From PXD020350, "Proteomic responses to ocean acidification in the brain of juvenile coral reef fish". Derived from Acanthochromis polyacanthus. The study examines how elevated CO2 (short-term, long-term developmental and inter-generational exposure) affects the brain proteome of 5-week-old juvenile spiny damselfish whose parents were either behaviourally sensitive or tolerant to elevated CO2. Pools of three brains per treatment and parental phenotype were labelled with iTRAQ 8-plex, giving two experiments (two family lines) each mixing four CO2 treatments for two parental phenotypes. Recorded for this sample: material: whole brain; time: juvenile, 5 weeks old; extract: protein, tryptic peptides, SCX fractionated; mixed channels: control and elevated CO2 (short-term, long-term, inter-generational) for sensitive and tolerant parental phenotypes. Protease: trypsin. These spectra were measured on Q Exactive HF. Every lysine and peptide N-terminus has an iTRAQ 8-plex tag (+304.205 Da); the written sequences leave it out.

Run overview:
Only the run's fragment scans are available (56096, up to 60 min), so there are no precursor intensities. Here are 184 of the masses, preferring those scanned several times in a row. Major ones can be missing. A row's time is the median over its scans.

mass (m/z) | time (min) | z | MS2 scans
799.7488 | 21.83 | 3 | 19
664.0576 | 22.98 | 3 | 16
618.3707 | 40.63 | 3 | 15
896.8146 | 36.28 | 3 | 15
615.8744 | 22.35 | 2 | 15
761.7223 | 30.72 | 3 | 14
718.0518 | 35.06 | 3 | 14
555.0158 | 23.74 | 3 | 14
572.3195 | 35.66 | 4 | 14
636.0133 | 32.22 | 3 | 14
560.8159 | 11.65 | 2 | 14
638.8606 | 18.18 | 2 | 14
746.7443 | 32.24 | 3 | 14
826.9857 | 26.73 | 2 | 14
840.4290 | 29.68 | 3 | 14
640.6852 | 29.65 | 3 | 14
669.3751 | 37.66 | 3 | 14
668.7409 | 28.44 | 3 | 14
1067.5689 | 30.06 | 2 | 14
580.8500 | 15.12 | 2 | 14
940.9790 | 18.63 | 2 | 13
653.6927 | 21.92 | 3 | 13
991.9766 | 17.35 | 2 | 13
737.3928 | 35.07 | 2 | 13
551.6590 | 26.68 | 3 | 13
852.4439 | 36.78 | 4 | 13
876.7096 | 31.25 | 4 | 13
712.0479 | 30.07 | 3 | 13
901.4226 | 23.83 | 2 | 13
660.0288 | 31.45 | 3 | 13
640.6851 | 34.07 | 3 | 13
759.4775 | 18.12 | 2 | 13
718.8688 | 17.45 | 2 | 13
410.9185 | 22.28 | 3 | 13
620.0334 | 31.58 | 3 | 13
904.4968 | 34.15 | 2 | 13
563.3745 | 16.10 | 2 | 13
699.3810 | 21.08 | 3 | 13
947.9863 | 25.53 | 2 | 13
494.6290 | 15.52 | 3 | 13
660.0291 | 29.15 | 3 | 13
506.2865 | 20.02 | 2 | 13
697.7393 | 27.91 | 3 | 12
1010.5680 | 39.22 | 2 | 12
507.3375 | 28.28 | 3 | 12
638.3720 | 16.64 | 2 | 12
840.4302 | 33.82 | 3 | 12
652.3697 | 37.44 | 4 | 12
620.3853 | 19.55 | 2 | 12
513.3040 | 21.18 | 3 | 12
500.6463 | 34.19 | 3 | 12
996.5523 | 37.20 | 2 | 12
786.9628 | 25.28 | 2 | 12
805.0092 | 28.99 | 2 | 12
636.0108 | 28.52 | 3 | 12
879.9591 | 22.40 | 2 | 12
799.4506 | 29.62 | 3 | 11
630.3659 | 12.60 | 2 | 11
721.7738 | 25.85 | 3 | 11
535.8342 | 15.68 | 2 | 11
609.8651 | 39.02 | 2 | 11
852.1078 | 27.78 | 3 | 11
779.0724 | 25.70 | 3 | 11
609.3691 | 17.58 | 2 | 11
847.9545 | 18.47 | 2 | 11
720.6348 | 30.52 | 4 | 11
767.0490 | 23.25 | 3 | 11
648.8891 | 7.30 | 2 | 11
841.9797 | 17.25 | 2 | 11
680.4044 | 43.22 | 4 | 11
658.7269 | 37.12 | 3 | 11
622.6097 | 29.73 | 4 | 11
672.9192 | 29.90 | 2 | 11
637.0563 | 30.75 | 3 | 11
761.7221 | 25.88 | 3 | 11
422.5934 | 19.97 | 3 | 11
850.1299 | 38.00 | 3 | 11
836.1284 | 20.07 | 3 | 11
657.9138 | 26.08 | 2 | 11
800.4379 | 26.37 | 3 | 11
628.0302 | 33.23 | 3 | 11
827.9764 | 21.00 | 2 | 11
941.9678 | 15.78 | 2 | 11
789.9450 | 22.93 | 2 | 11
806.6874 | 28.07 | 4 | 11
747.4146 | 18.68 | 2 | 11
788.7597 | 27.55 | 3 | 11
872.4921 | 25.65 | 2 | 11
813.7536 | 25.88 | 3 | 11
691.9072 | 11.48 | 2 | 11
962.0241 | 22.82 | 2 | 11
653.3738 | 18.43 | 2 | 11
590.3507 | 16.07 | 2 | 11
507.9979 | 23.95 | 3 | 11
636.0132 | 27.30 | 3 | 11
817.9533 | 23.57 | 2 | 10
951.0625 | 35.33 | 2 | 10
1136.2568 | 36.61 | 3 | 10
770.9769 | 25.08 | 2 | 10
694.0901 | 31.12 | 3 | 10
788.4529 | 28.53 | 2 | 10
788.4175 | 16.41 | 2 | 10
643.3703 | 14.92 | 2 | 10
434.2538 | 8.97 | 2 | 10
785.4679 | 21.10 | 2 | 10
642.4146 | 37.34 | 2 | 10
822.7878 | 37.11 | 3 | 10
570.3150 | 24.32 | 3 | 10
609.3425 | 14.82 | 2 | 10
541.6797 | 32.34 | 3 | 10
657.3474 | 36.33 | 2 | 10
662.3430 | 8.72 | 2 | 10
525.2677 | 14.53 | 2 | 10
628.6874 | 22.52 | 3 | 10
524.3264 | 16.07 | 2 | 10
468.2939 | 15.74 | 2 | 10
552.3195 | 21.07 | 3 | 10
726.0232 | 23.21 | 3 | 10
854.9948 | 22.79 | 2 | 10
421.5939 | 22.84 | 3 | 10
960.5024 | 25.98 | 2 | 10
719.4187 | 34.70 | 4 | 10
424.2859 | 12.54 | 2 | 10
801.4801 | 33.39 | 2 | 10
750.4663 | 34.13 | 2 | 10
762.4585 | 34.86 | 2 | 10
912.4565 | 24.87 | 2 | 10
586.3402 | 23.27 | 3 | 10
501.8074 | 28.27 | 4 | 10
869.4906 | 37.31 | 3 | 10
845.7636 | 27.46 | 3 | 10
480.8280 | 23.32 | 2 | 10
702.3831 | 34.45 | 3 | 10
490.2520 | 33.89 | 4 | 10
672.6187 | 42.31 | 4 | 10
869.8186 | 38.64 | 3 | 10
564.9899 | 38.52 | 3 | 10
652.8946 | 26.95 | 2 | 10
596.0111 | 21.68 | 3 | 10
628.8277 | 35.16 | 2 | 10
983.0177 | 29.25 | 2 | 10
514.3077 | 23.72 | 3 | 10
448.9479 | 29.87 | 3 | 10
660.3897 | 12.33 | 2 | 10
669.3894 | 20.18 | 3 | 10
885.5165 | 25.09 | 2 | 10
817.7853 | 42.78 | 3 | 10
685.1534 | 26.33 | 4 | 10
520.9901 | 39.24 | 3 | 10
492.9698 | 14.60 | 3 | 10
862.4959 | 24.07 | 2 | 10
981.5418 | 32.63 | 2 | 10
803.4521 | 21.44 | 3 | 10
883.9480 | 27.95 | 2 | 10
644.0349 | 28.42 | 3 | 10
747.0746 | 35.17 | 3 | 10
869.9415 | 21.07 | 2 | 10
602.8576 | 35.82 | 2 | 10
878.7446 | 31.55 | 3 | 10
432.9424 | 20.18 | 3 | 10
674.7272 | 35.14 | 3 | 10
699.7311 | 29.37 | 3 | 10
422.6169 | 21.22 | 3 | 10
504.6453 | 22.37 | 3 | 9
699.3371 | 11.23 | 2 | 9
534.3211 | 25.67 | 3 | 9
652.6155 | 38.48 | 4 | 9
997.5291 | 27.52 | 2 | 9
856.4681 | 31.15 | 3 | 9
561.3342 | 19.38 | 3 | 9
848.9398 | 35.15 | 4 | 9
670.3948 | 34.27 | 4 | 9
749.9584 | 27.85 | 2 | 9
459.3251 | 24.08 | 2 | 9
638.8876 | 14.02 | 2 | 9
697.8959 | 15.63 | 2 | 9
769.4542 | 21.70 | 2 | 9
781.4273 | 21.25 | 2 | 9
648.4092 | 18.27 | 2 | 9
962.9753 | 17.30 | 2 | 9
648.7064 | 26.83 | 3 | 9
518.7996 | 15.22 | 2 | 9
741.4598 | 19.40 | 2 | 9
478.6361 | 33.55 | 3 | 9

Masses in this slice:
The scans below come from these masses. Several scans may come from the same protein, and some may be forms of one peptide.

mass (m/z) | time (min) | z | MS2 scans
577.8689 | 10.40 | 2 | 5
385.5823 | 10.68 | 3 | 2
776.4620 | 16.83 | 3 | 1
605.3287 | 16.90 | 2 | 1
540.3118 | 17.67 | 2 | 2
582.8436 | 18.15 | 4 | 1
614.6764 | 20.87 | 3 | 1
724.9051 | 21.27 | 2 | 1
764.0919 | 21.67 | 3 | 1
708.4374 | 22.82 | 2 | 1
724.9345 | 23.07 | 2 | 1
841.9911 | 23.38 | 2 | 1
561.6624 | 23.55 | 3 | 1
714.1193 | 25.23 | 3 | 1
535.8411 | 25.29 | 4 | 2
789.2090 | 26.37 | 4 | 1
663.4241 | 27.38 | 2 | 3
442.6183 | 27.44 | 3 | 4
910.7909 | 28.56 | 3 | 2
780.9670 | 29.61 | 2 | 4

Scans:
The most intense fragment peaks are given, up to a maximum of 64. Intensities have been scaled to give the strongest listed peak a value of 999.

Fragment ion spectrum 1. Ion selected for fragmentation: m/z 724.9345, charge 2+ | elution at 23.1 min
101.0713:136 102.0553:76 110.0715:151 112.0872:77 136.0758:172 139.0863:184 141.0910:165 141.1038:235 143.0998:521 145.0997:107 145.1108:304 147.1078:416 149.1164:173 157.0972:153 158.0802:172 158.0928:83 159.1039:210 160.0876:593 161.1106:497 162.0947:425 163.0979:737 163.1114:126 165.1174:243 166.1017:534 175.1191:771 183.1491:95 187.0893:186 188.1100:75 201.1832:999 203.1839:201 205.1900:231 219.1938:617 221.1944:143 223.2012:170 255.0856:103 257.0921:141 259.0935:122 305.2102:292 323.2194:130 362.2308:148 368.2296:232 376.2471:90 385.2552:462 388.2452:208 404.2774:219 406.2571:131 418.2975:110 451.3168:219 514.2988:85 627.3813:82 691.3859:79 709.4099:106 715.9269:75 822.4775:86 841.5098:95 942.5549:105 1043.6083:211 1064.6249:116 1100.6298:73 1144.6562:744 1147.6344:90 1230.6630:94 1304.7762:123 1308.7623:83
Identified fragments:
m/z 175.1191: y1
m/z 385.2552: y3
m/z 514.2988: y4
m/z 627.3813: y5
m/z 841.5098: y7
m/z 942.5549: y8
m/z 1043.6083: y9
m/z 406.2571: b1
m/z 709.4099: b4
m/z 822.4775: b5
m/z 1064.6249: b7
m/z 158.0928: y1-NH3
m/z 368.2296: y3-NH3
m/z 362.2308: y6-NH3++
m/z 691.3859: b4-H2O
m/z 715.9269: prec-H2O++
m/z 102.0553: E immonium
m/z 112.0872: R-NH3 immonium
m/z 305.2102: cleaved tag
Match: TTTTLIEPIR
Est. probability: 99%
Alternative assignments: n/a
Source protein: E3 ubiquitin protein ligase (A0A3Q1GRW2)

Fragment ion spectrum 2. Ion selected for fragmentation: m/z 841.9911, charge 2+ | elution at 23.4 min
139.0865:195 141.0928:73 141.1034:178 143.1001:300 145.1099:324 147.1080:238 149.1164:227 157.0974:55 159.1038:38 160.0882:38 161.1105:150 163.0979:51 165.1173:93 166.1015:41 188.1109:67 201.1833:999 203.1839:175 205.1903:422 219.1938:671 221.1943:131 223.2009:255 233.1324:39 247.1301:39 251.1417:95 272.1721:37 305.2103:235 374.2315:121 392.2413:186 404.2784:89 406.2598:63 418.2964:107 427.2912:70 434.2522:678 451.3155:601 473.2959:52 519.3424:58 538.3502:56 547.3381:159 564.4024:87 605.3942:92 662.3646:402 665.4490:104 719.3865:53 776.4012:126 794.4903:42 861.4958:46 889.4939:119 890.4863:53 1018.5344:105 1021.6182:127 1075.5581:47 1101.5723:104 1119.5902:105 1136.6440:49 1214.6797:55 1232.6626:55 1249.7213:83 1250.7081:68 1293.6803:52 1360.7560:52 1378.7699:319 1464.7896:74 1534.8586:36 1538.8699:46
Identified fragments:
m/z 451.3155: y1
m/z 564.4024: y2
m/z 665.4490: y3
m/z 794.4903: y4
m/z 1021.6182: y7
m/z 1136.6440: y8
m/z 1249.7213: y9
m/z 434.2522: b1
m/z 547.3381: b2
m/z 662.3646: b3
m/z 719.3865: b4
m/z 776.4012: b5
m/z 889.4939: b6
m/z 1018.5344: b7
m/z 1119.5902: b8
m/z 1232.6626: b9
m/z 1101.5723: b8-H2O
m/z 406.2598: a1
m/z 519.3424: a2
m/z 861.4958: a6
m/z 305.2103: cleaved tag
Match: EIDGGLETIK
Est. probability: 99%
Alternative assignments: n/a
Source protein: Electron transfer flavoprotein subunit beta (A0A3Q1FQW4)

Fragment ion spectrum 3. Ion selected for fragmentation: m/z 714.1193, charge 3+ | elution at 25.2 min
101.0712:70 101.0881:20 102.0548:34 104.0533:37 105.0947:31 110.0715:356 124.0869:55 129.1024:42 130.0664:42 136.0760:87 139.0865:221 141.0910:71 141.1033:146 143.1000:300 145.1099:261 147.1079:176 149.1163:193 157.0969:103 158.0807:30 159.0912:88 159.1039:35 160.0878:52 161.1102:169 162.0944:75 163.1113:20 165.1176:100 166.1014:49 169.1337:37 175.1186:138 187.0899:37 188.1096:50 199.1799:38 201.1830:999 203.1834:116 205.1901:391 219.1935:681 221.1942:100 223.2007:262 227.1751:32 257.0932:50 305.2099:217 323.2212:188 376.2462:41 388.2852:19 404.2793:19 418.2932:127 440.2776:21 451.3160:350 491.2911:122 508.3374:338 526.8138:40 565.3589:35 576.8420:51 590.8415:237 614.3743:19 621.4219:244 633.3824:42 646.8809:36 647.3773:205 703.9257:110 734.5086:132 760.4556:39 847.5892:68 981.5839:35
Identified fragments:
m/z 451.3160: y1
m/z 508.3374: y2
m/z 621.4219: y3
m/z 734.5086: y4
m/z 847.5892: y5
m/z 981.5839: b3
m/z 491.2911: b3++
m/z 526.8138: b4++
m/z 590.8415: b5++
m/z 647.3773: b6++
m/z 703.9257: b7++
m/z 760.4556: b8++
m/z 101.0712: Q immonium
m/z 102.0548: E immonium
m/z 305.2099: cleaved tag
Match: KEDAQLLILGK
Est. probability: 99%
Alternative assignments: n/a
Source protein: Electron transfer flavoprotein subunit beta (A0A3Q1FQW4)

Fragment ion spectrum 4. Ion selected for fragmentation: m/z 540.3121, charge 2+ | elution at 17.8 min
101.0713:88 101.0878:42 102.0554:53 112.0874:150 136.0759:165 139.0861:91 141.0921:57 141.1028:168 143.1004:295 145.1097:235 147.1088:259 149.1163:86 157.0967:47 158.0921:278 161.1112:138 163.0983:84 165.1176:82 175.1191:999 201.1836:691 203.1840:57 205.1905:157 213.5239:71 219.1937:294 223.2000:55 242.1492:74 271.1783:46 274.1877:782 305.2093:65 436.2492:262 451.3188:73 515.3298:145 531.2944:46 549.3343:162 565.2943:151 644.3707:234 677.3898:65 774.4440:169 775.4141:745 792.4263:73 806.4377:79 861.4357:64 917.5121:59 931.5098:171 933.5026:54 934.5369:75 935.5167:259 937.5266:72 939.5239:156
Identified fragments: none
Match: unassigned

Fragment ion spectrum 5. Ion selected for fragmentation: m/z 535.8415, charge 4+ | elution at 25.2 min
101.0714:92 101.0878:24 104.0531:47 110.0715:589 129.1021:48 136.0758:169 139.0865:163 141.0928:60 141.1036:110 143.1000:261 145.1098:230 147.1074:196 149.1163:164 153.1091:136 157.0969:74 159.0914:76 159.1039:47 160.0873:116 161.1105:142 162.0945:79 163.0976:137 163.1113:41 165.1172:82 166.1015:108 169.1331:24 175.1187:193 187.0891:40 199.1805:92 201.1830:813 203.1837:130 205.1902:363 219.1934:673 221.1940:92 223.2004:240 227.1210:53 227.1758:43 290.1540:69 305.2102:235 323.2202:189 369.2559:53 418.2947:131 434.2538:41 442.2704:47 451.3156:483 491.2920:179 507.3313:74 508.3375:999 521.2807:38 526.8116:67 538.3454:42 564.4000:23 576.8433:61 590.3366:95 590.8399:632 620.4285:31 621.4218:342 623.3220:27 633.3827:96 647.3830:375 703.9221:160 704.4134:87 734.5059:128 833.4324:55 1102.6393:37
The same neutral mass as scan 3, at another charge and at about the same time. Recurring here: scan 3's b4++, b5++, b6++, b7++, y1, y2, y3 and y4.
Identified fragments:
m/z 451.3156: y1
m/z 508.3375: y2
m/z 621.4218: y3
m/z 734.5059: y4
m/z 369.2559: b1++
m/z 491.2920: b3++
m/z 526.8116: b4++
m/z 590.8399: b5++
m/z 647.3830: b6++
m/z 703.9221: b7++
m/z 101.0714: Q immonium
m/z 305.2102: cleaved tag
Match: KEDAQLLILGK
Est. probability: 99%
Alternative assignments: n/a
Source protein: Electron transfer flavoprotein subunit beta (A0A3Q1FQW4)

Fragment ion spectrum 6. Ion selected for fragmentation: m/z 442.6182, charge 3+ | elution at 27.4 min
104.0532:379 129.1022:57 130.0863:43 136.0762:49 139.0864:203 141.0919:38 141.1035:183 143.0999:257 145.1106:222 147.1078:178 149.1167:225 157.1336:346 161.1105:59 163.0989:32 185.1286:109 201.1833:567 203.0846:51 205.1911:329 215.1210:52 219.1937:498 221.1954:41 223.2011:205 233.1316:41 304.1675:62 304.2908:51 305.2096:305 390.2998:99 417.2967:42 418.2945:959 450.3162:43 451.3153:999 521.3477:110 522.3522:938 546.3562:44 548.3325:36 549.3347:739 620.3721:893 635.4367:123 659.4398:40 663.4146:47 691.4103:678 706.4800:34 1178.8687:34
Identified fragments:
m/z 451.3153: y1
m/z 522.3522: y2
m/z 635.4367: y3
m/z 706.4800: y4
m/z 418.2945: b1
m/z 549.3347: b2
m/z 620.3721: b3
m/z 691.4103: b4
m/z 390.2998: a1
m/z 663.4146: a4
m/z 157.1336: int(AL-CO)
m/z 185.1286: int(AL)
m/z 203.0846: int(MA)
m/z 104.0532: M immonium
m/z 305.2096: cleaved tag
Match: IMAALAK
Est. probability: 90%
Alternative assignments: IMAAIAK (confidence 5%)
The sequence fits with Ile and with Leu.
Source protein: Electron transfer flavoprotein subunit beta (A0A3Q1FQW4)

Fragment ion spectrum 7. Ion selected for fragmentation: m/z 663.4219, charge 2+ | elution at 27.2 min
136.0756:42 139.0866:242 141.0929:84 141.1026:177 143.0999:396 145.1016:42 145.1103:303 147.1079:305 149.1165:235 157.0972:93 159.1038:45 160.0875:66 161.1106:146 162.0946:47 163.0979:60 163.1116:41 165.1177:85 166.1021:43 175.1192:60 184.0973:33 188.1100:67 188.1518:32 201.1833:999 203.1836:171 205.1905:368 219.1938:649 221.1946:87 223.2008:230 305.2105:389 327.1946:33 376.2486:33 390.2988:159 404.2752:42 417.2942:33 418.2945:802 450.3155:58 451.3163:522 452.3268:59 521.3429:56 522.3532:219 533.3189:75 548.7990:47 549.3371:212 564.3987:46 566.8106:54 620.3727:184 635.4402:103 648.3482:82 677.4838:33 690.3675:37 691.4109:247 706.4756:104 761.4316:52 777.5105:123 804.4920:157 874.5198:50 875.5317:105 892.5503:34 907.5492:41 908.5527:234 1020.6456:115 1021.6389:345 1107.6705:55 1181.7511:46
Same neutral mass as scan 6, at another charge and at about the same time. Shared peaks include scan 6's b1, b2, b3, b4, y1, y2, y3 and y4.
Identified fragments:
m/z 451.3163: y1
m/z 522.3532: y2
m/z 635.4402: y3
m/z 706.4756: y4
m/z 777.5105: y5
m/z 908.5527: y6
m/z 418.2945: b1
m/z 549.3371: b2
m/z 620.3727: b3
m/z 691.4109: b4
m/z 804.4920: b5
m/z 875.5317: b6
m/z 390.2988: a1
m/z 521.3429: a2
m/z 305.2105: cleaved tag
Match: IMAALAK
Est. probability: 90%
Alternative assignments: IMAAIAK (confidence 5%)
The sequence fits with Ile and with Leu.
Source protein: Electron transfer flavoprotein subunit beta (A0A3Q1FQW4)

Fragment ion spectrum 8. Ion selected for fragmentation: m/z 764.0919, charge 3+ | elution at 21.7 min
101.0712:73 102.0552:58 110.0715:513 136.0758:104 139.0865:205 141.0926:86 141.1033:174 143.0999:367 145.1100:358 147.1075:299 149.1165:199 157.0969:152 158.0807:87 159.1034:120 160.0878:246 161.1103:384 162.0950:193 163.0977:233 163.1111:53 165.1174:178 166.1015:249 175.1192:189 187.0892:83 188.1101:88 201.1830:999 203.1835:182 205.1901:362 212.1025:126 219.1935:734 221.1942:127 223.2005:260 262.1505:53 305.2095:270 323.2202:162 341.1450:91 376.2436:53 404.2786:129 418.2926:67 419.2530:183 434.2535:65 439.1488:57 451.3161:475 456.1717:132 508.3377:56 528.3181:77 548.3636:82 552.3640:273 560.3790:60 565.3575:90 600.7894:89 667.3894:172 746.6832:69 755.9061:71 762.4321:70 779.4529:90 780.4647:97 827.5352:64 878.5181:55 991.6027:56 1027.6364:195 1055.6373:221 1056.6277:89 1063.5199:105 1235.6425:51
Identified fragments:
m/z 451.3161: y1
m/z 552.3640: y2
m/z 667.3894: y3
m/z 1235.6425: y8
m/z 404.2786: b1
m/z 560.3790: b2
m/z 827.5352: b5
m/z 1055.6373: b7
m/z 528.3181: b7++
m/z 755.9061: b11++
m/z 1027.6364: a7
m/z 102.0552: E immonium
m/z 305.2095: cleaved tag
Match: VRPLGPMPNEDIDTK
Est. probability: 90%
Alternative assignments: n/a
Source protein: Large ribosomal subunit protein mL38 (A0A3Q1FZR7)

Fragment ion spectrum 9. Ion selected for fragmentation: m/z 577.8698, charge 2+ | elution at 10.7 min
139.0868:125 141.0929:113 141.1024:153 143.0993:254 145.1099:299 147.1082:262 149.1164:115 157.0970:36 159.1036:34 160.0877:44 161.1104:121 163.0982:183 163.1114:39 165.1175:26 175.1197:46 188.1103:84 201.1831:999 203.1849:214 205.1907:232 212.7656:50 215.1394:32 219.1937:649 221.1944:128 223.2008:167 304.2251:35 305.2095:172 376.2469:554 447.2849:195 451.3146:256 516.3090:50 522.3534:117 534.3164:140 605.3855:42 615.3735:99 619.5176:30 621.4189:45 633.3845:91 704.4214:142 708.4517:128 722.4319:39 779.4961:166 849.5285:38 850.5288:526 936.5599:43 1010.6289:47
Identified fragments:
m/z 175.1197: y1
m/z 779.4961: y6
m/z 376.2469: b1
m/z 849.5285: b5-H2O
Match: ALQIHLR
Est. probability: 80%
Alternative assignments: n/a
Source protein: Sal-like protein 2 (A0A3Q1F6U1), if the peptide is right

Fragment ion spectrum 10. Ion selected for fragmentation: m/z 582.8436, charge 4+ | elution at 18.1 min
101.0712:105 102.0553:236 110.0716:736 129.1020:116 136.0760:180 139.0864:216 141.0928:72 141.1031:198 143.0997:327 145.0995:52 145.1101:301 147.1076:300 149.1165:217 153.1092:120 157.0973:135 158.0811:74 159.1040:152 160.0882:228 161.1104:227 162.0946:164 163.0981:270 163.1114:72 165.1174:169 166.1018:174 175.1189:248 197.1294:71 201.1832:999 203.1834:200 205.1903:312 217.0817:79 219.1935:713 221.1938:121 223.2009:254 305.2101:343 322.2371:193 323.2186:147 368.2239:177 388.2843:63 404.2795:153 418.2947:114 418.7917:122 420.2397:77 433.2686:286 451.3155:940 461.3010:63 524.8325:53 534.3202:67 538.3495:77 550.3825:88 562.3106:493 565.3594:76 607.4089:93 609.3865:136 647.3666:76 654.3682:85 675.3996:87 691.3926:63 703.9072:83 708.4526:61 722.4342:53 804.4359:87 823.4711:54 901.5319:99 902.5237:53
Identified fragments:
m/z 451.3155: y1
m/z 550.3825: y2
m/z 607.4089: y3
m/z 722.4342: y4
m/z 823.4711: y5
m/z 404.2795: b1
m/z 418.7917: b2++
m/z 524.8325: b4++
m/z 654.3682: b7++
m/z 703.9072: b8++
m/z 305.2101: cleaved tag
Match: VKPDN(+0.98)SGVVTDGVK
Est. probability: 85%
Alternative assignments: n/a
Source protein: Electron transfer flavoprotein subunit beta (A0A3Q1FQW4)

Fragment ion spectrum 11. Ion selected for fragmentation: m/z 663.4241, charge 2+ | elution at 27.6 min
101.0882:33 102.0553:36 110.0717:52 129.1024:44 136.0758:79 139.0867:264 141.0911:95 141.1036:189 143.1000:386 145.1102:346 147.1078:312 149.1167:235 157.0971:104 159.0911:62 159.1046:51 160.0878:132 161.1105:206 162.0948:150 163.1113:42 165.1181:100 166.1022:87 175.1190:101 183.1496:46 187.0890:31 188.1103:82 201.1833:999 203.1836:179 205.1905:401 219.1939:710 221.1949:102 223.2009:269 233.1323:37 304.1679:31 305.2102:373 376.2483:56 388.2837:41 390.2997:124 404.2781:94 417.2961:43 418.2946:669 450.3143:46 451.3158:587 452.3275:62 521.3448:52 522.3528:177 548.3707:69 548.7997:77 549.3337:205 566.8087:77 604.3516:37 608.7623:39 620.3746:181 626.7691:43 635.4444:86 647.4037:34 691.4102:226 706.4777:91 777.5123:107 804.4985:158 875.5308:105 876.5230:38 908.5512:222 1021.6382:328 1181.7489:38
The same neutral mass as scan 6, in a different charge state and at about the same time. Recurring here: scan 6's b1, b2, b3, b4, y1, y2, y3 and y4.
Identified fragments:
m/z 451.3158: y1
m/z 522.3528: y2
m/z 635.4444: y3
m/z 706.4777: y4
m/z 777.5123: y5
m/z 908.5512: y6
m/z 418.2946: b1
m/z 549.3337: b2
m/z 620.3746: b3
m/z 691.4102: b4
m/z 804.4985: b5
m/z 875.5308: b6
m/z 390.2997: a1
m/z 521.3448: a2
m/z 305.2102: cleaved tag
Match: IMAALAK
Est. probability: 90%
Alternative assignments: IMAAIAK (confidence 5%)
The sequence fits with Ile and with Leu.
Source protein: Electron transfer flavoprotein subunit beta (A0A3Q1FQW4)

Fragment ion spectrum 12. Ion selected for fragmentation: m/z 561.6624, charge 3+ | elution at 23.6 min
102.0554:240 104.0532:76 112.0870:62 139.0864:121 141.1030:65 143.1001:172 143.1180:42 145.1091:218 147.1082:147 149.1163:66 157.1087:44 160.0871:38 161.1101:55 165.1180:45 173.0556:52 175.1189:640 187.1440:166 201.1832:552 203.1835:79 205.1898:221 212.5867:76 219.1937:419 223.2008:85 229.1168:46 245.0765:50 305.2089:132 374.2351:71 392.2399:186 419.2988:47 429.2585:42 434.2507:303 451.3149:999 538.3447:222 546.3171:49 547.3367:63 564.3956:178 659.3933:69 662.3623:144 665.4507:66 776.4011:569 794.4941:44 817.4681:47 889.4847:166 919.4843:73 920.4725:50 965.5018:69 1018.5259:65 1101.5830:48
The same neutral mass as scan 2, in a different charge state and at about the same time. Recurring here: scan 2's b3, b5, b6, b7, y1, y2, y3 and y4.
Identified fragments:
m/z 451.3149: y1
m/z 564.3956: y2
m/z 665.4507: y3
m/z 794.4941: y4
m/z 434.2507: b1
m/z 547.3367: b2
m/z 662.3623: b3
m/z 776.4011: b5
m/z 889.4847: b6
m/z 1018.5259: b7
m/z 102.0554: E immonium
m/z 305.2089: cleaved tag
Match: EIDGGLETIK
Est. probability: 99%
Alternative assignments: n/a
Source protein: Electron transfer flavoprotein subunit beta (A0A3Q1FQW4)

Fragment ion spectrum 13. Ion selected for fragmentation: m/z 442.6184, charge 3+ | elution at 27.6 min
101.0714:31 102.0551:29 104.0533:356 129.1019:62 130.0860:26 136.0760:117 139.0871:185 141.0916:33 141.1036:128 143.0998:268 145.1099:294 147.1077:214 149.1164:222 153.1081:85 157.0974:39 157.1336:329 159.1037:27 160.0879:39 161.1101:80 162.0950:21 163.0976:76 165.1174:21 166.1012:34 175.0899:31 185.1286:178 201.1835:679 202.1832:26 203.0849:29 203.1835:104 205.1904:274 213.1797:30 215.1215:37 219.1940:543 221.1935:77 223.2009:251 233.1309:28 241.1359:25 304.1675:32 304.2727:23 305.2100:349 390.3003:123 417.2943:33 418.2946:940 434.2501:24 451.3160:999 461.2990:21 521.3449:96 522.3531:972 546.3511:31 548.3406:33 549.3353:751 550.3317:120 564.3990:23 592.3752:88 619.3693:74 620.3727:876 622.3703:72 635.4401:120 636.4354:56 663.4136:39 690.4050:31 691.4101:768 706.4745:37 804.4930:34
The same neutral mass as scan 11, at another charge and at about the same time. Shared peaks include that scan's b2, b3, b4, b5, y1, y2, y3 and y4.
Identified fragments:
m/z 451.3160: y1
m/z 522.3531: y2
m/z 635.4401: y3
m/z 706.4745: y4
m/z 418.2946: b1
m/z 549.3353: b2
m/z 620.3727: b3
m/z 691.4101: b4
m/z 804.4930: b5
m/z 390.3003: a1
m/z 521.3449: a2
m/z 592.3752: a3
m/z 663.4136: a4
m/z 157.1336: int(AL-CO)
m/z 175.0899: int(MA-CO)
m/z 185.1286: int(AL)
m/z 203.0849: int(MA)
m/z 104.0533: M immonium
m/z 305.2100: cleaved tag
Match: IMAALAK
Est. probability: 90%
Alternative assignments: IMAAIAK (confidence 5%)
The sequence fits with Ile and with Leu.
Source protein: Electron transfer flavoprotein subunit beta (A0A3Q1FQW4)

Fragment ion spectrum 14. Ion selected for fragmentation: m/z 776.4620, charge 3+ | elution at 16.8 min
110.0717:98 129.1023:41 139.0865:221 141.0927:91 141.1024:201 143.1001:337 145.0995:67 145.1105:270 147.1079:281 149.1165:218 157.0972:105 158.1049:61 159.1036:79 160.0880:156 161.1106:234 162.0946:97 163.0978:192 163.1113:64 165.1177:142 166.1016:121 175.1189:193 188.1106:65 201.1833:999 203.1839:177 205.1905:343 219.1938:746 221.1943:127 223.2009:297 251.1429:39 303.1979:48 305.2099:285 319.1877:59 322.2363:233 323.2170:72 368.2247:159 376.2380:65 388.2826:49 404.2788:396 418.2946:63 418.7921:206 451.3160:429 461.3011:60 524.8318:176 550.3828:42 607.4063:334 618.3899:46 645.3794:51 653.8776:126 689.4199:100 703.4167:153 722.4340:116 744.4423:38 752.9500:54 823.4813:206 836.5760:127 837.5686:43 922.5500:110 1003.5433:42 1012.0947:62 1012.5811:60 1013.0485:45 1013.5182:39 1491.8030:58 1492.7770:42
Relative to scan 10, this peptide measures about 0.98 Da lighter. The peaks in common include that scan's b1, b2++, b4++, y1, y2, y3, y4 and y5. Moved by the same mass, divided by the ion's charge: scan 10's b7++ to 653.8776, b8++ to 703.4167.
Identified fragments:
m/z 451.3160: y1
m/z 550.3828: y2
m/z 607.4063: y3
m/z 722.4340: y4
m/z 823.4813: y5
m/z 922.5500: y6
m/z 1491.8030: y12
m/z 404.2788: b1
m/z 836.5760: b2
m/z 418.7921: b2++
m/z 524.8318: b4++
m/z 653.8776: b7++
m/z 703.4167: b8++
m/z 752.9500: b9++
m/z 744.4423: b9-NH3++
m/z 305.2099: cleaved tag
Match: VKPDNSGVVTDGVK
Est. probability: 99%
Alternative assignments: n/a
Source protein: Electron transfer flavoprotein subunit beta (A0A3Q1FQW4)

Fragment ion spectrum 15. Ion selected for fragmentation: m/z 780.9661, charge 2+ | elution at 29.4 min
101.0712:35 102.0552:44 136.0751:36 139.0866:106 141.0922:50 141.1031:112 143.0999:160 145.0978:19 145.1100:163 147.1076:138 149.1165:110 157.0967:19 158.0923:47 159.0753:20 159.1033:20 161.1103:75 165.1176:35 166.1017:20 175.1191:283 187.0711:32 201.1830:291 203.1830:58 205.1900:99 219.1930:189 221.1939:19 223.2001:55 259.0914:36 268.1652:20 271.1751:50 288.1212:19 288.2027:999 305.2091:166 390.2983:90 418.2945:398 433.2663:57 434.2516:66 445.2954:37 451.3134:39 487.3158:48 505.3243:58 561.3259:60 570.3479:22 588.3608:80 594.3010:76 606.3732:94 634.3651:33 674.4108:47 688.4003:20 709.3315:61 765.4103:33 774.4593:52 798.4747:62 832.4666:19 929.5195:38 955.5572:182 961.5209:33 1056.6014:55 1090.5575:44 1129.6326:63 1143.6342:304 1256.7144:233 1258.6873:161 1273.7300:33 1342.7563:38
Identified fragments:
m/z 175.1191: y1
m/z 288.2027: y2
m/z 688.4003: y6
m/z 955.5572: y9
m/z 1056.6014: y10
m/z 1143.6342: y11
m/z 418.2945: b1
m/z 505.3243: b2
m/z 606.3732: b3
m/z 774.4593: b5
m/z 1273.7300: b10
m/z 158.0923: y1-NH3
m/z 271.1751: y2-NH3
m/z 487.3158: b2-H2O
m/z 588.3608: b3-H2O
m/z 390.2983: a1
m/z 159.0753: int(AD-CO)
m/z 187.0711: int(AD)
m/z 268.1652: int(PAV)
m/z 305.2091: cleaved tag
Match: ISTPAVLTADLR
Est. probability: 99%
Alternative assignments: n/a
Source protein: Electron transfer flavoprotein subunit beta (A0A3Q1FQW4)
Likely co-fragmented peptide: ESLMPIVQSVR, charge 2, m/z 781.95; its peaks: b3 634.3651, b4 765.4103, y8 929.5195, y10 1129.6326

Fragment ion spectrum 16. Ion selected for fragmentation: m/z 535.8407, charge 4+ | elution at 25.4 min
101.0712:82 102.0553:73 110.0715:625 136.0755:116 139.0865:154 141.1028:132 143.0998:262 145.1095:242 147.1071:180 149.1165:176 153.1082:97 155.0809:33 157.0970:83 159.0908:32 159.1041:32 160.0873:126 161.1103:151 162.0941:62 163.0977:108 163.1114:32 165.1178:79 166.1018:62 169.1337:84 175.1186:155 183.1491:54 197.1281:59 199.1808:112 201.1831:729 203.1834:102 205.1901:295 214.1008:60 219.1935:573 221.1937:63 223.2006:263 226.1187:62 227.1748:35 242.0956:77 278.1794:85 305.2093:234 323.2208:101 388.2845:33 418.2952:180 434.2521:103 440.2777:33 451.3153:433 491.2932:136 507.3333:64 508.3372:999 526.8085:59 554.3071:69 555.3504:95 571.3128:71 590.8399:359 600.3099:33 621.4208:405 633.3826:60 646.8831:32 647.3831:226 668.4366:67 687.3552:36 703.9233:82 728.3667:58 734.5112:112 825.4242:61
Same neutral mass as scan 3, in a different charge state and at about the same time. The peaks in common include that scan's b4++, b5++, b6++, b7++, y1, y2, y3 and y4.
Identified fragments:
m/z 451.3153: y1
m/z 508.3372: y2
m/z 621.4208: y3
m/z 734.5112: y4
m/z 491.2932: b3++
m/z 526.8085: b4++
m/z 590.8399: b5++
m/z 647.3831: b6++
m/z 703.9233: b7++
m/z 101.0712: Q immonium
m/z 102.0553: E immonium
m/z 305.2093: cleaved tag
Match: KEDAQLLILGK
Est. probability: 99%
Alternative assignments: n/a
Source protein: Electron transfer flavoprotein subunit beta (A0A3Q1FQW4)

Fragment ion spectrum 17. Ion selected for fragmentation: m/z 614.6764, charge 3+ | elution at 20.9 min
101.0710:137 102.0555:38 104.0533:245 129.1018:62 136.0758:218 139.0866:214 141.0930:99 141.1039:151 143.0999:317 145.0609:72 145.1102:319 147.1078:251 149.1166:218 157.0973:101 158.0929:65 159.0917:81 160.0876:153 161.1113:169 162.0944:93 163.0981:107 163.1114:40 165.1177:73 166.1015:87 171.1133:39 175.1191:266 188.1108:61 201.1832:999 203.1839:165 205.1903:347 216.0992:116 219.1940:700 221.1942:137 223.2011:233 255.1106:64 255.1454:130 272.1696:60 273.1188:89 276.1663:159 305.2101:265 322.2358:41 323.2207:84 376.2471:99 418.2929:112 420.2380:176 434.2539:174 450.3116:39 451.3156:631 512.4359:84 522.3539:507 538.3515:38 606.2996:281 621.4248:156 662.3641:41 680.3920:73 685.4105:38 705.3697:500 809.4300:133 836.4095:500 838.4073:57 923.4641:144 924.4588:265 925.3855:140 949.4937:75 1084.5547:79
Identified fragments:
m/z 451.3156: y1
m/z 522.3539: y2
m/z 621.4248: y3
m/z 434.2539: b1
m/z 606.2996: b3
m/z 705.3697: b4
m/z 836.4095: b5
m/z 949.4937: b6
m/z 273.1188: int(GSQ)
m/z 101.0710: Q immonium
m/z 102.0555: E immonium
m/z 104.0533: M immonium
m/z 305.2101: cleaved tag
Match: EGDVMIGSQVAK
Est. probability: 99%
Alternative assignments: n/a
Source protein: 15-oxoprostaglandin 13-reductase (A0A3Q1EWD0)

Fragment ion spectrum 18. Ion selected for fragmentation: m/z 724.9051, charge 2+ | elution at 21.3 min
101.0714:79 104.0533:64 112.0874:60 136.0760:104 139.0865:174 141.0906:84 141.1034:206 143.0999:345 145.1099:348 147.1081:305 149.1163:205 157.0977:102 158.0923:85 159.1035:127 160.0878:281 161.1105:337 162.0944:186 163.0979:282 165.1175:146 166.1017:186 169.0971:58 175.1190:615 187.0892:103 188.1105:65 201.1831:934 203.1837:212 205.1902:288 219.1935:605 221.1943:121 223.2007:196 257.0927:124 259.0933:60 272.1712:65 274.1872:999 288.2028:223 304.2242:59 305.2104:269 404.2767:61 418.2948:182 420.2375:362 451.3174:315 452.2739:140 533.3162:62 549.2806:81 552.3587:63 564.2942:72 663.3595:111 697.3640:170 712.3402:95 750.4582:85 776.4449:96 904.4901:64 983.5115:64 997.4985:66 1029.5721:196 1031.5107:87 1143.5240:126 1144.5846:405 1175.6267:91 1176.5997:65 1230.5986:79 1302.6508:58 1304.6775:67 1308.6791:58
Identified fragments:
m/z 175.1190: y1
m/z 274.1872: y2
m/z 1029.5721: y10
m/z 420.2375: b1
m/z 564.2942: b3
m/z 663.3595: b4
m/z 776.4449: b5
m/z 904.4901: b6
m/z 1175.6267: b9
m/z 158.0923: y1-NH3
m/z 101.0714: Q immonium
m/z 112.0874: R-NH3 immonium
m/z 305.2104: cleaved tag
Match: DGSVLQVGDVR
Est. probability: 99%
Alternative assignments: n/a
Source protein: 2',5'-phosphodiesterase 12 (A0A3Q1HV36)

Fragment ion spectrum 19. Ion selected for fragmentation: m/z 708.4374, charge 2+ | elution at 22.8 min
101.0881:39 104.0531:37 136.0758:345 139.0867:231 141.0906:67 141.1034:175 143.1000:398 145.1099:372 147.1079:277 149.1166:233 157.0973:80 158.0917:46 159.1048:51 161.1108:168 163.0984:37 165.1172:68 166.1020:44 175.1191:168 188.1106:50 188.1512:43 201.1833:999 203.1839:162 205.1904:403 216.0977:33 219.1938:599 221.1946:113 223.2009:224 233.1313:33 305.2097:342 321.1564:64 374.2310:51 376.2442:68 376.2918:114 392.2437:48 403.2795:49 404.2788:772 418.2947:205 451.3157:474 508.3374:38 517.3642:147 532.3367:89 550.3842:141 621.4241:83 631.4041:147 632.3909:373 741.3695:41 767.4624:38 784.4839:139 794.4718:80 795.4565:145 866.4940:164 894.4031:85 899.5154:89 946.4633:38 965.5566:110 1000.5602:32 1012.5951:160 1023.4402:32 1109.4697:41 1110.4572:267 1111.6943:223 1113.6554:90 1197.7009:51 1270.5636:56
Identified fragments:
m/z 451.3157: y1
m/z 550.3842: y2
m/z 621.4241: y3
m/z 784.4839: y4
m/z 899.5154: y5
m/z 1012.5951: y6
m/z 404.2788: b1
m/z 517.3642: b2
m/z 632.3909: b3
m/z 795.4565: b4
m/z 866.4940: b5
m/z 965.5566: b6
m/z 767.4624: y4-NH3
m/z 376.2918: a1
m/z 136.0758: Y immonium
m/z 305.2097: cleaved tag
Match: VIDYAVK
Est. probability: 99%
Alternative assignments: n/a
Source protein: Electron transfer flavoprotein subunit beta (A0A3Q1FQW4)

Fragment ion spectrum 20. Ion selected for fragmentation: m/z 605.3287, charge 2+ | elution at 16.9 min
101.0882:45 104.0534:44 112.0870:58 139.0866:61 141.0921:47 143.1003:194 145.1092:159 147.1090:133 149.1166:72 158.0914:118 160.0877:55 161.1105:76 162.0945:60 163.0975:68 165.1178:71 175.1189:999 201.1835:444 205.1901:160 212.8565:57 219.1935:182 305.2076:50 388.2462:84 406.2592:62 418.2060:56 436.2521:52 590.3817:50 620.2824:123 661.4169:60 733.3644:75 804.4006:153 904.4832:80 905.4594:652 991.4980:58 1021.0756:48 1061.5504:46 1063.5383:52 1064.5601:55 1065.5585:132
Identified fragments:
m/z 175.1189: y1
m/z 418.2060: y4
m/z 620.2824: y6
m/z 733.3644: y7
m/z 804.4006: y8
m/z 406.2592: b1
m/z 590.3817: b3
m/z 661.4169: b4
m/z 158.0914: y1-NH3
m/z 104.0534: M immonium
m/z 112.0870: R-NH3 immonium
Match: TALAMGADR
Est. probability: 99%
Alternative assignments: n/a
Source protein: Electron transfer flavoprotein subunit beta (A0A3Q1FQW4)

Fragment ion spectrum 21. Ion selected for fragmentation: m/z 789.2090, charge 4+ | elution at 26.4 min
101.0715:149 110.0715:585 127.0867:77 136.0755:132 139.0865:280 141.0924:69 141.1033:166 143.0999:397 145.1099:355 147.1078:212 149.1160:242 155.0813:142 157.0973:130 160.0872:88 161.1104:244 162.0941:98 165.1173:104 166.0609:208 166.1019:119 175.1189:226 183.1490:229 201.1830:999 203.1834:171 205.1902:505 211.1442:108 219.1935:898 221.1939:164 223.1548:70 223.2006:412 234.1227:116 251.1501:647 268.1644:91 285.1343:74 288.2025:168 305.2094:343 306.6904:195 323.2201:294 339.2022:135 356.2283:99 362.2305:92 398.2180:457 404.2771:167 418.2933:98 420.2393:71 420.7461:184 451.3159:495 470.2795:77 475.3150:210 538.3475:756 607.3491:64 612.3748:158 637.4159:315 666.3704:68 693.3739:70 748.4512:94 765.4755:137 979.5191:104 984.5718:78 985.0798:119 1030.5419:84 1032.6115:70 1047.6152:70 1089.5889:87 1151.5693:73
Identified fragments:
m/z 451.3159: y1
m/z 538.3475: y2
m/z 637.4159: y3
m/z 765.4755: y4
m/z 362.2305: b1
m/z 475.3150: b2
m/z 612.3748: b3
m/z 306.6904: b3++
m/z 356.2283: b4++
m/z 420.7461: b5++
m/z 470.2795: b6++
m/z 1089.5889: b15++
m/z 748.4512: y4-NH3
m/z 268.1644: int(LGP)
m/z 339.2022: int(PLQ)
m/z 101.0715: Q immonium
m/z 110.0715: H immonium
m/z 136.0755: Y immonium
m/z 305.2094: cleaved tag
Match: GIHVEVAGKDYETLGPLQVSK selected as M+1
Est. probability: 99%
Alternative assignments: n/a
Source protein: Electron transfer flavoprotein subunit beta (A0A3Q1FQW4)

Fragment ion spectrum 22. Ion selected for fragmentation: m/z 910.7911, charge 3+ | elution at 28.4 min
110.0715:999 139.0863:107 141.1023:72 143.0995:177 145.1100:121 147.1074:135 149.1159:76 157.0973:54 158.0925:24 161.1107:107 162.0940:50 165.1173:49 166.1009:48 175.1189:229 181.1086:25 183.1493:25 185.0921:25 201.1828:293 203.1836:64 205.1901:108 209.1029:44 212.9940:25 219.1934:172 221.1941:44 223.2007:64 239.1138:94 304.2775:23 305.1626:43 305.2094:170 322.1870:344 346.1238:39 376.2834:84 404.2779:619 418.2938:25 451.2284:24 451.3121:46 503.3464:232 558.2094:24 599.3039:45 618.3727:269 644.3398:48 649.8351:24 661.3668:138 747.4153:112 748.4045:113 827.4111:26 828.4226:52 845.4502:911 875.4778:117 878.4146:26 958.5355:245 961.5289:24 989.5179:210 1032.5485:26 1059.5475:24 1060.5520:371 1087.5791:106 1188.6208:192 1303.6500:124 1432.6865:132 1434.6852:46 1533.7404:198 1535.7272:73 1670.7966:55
Identified fragments: none
Match: none found

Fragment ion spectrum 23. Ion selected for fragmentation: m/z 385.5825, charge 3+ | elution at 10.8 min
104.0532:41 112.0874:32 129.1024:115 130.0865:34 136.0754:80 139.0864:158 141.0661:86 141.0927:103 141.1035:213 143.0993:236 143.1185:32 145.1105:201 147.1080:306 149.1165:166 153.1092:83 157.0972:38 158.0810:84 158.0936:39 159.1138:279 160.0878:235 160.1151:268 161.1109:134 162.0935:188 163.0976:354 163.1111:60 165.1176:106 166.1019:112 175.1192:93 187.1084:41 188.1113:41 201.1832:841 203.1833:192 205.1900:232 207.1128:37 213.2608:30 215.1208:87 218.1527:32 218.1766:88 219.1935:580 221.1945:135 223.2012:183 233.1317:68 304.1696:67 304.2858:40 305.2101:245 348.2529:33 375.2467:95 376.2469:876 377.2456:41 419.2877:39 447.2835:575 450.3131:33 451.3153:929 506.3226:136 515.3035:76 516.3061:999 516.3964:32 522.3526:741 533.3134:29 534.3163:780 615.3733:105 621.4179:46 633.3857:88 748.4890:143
Identified fragments:
m/z 175.1192: y1
m/z 376.2469: b1
m/z 158.0936: y1-NH3
m/z 348.2529: a1
m/z 112.0874: R-NH3 immonium
m/z 305.2101: cleaved tag
Match: ALQIHLR
Est. probability: 65%
Alternative assignments: n/a
Source protein: Sal-like protein 2 (A0A3Q1F6U1), if the peptide is right

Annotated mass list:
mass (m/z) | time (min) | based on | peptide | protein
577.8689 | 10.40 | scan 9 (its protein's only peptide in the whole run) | ALQIHLR (uncertain) | Sal-like protein 2 (A0A3Q1F6U1), if the peptide is right (rests on one peptide)
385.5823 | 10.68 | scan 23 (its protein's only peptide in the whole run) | ALQIHLR (uncertain) | Sal-like protein 2 (A0A3Q1F6U1), if the peptide is right (rests on one peptide)
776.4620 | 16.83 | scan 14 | VKPDNSGVVTDGVK | Electron transfer flavoprotein subunit beta (A0A3Q1FQW4)
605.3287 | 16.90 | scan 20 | TALAMGADR | Electron transfer flavoprotein subunit beta (A0A3Q1FQW4)
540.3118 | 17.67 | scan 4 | not assigned | -
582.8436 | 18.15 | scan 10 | VKPDN(+0.98)SGVVTDGVK | Electron transfer flavoprotein subunit beta (A0A3Q1FQW4)
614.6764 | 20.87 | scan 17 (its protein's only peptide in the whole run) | EGDVMIGSQVAK | 15-oxoprostaglandin 13-reductase (A0A3Q1EWD0) (rests on one peptide)
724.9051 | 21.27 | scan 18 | DGSVLQVGDVR | 2',5'-phosphodiesterase 12 (A0A3Q1HV36)
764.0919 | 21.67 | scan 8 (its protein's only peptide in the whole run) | VRPLGPMPNEDIDTK | Large ribosomal subunit protein mL38 (A0A3Q1FZR7) (rests on one peptide)
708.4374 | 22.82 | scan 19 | VIDYAVK | Electron transfer flavoprotein subunit beta (A0A3Q1FQW4)
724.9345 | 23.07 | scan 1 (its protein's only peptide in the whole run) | TTTTLIEPIR | E3 ubiquitin protein ligase (A0A3Q1GRW2) (rests on one peptide)
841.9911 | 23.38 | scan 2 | EIDGGLETIK | Electron transfer flavoprotein subunit beta (A0A3Q1FQW4)
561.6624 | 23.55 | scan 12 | EIDGGLETIK | Electron transfer flavoprotein subunit beta (A0A3Q1FQW4)
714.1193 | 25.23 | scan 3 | KEDAQLLILGK | Electron transfer flavoprotein subunit beta (A0A3Q1FQW4)
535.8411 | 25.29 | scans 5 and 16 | KEDAQLLILGK | Electron transfer flavoprotein subunit beta (A0A3Q1FQW4)
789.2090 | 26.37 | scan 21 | GIHVEVAGKDYETLGPLQVSK selected as M+1 | Electron transfer flavoprotein subunit beta (A0A3Q1FQW4)
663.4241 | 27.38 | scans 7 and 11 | IMAALAK | Electron transfer flavoprotein subunit beta (A0A3Q1FQW4)
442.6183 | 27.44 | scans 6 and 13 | IMAALAK | Electron transfer flavoprotein subunit beta (A0A3Q1FQW4)
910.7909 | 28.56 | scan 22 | not assigned | -
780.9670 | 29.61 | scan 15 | ISTPAVLTADLR | Electron transfer flavoprotein subunit beta (A0A3Q1FQW4)

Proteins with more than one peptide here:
- Scans 2, 3, 5, 6, 7, 10, 11, 12, 13, 14, 15, 16, 19, 20 and 21: 8 peptides of Electron transfer flavoprotein subunit beta (A0A3Q1FQW4). These scans cover residues 12-18, 21-34, 76-123 and 164-185 of its 254 residues.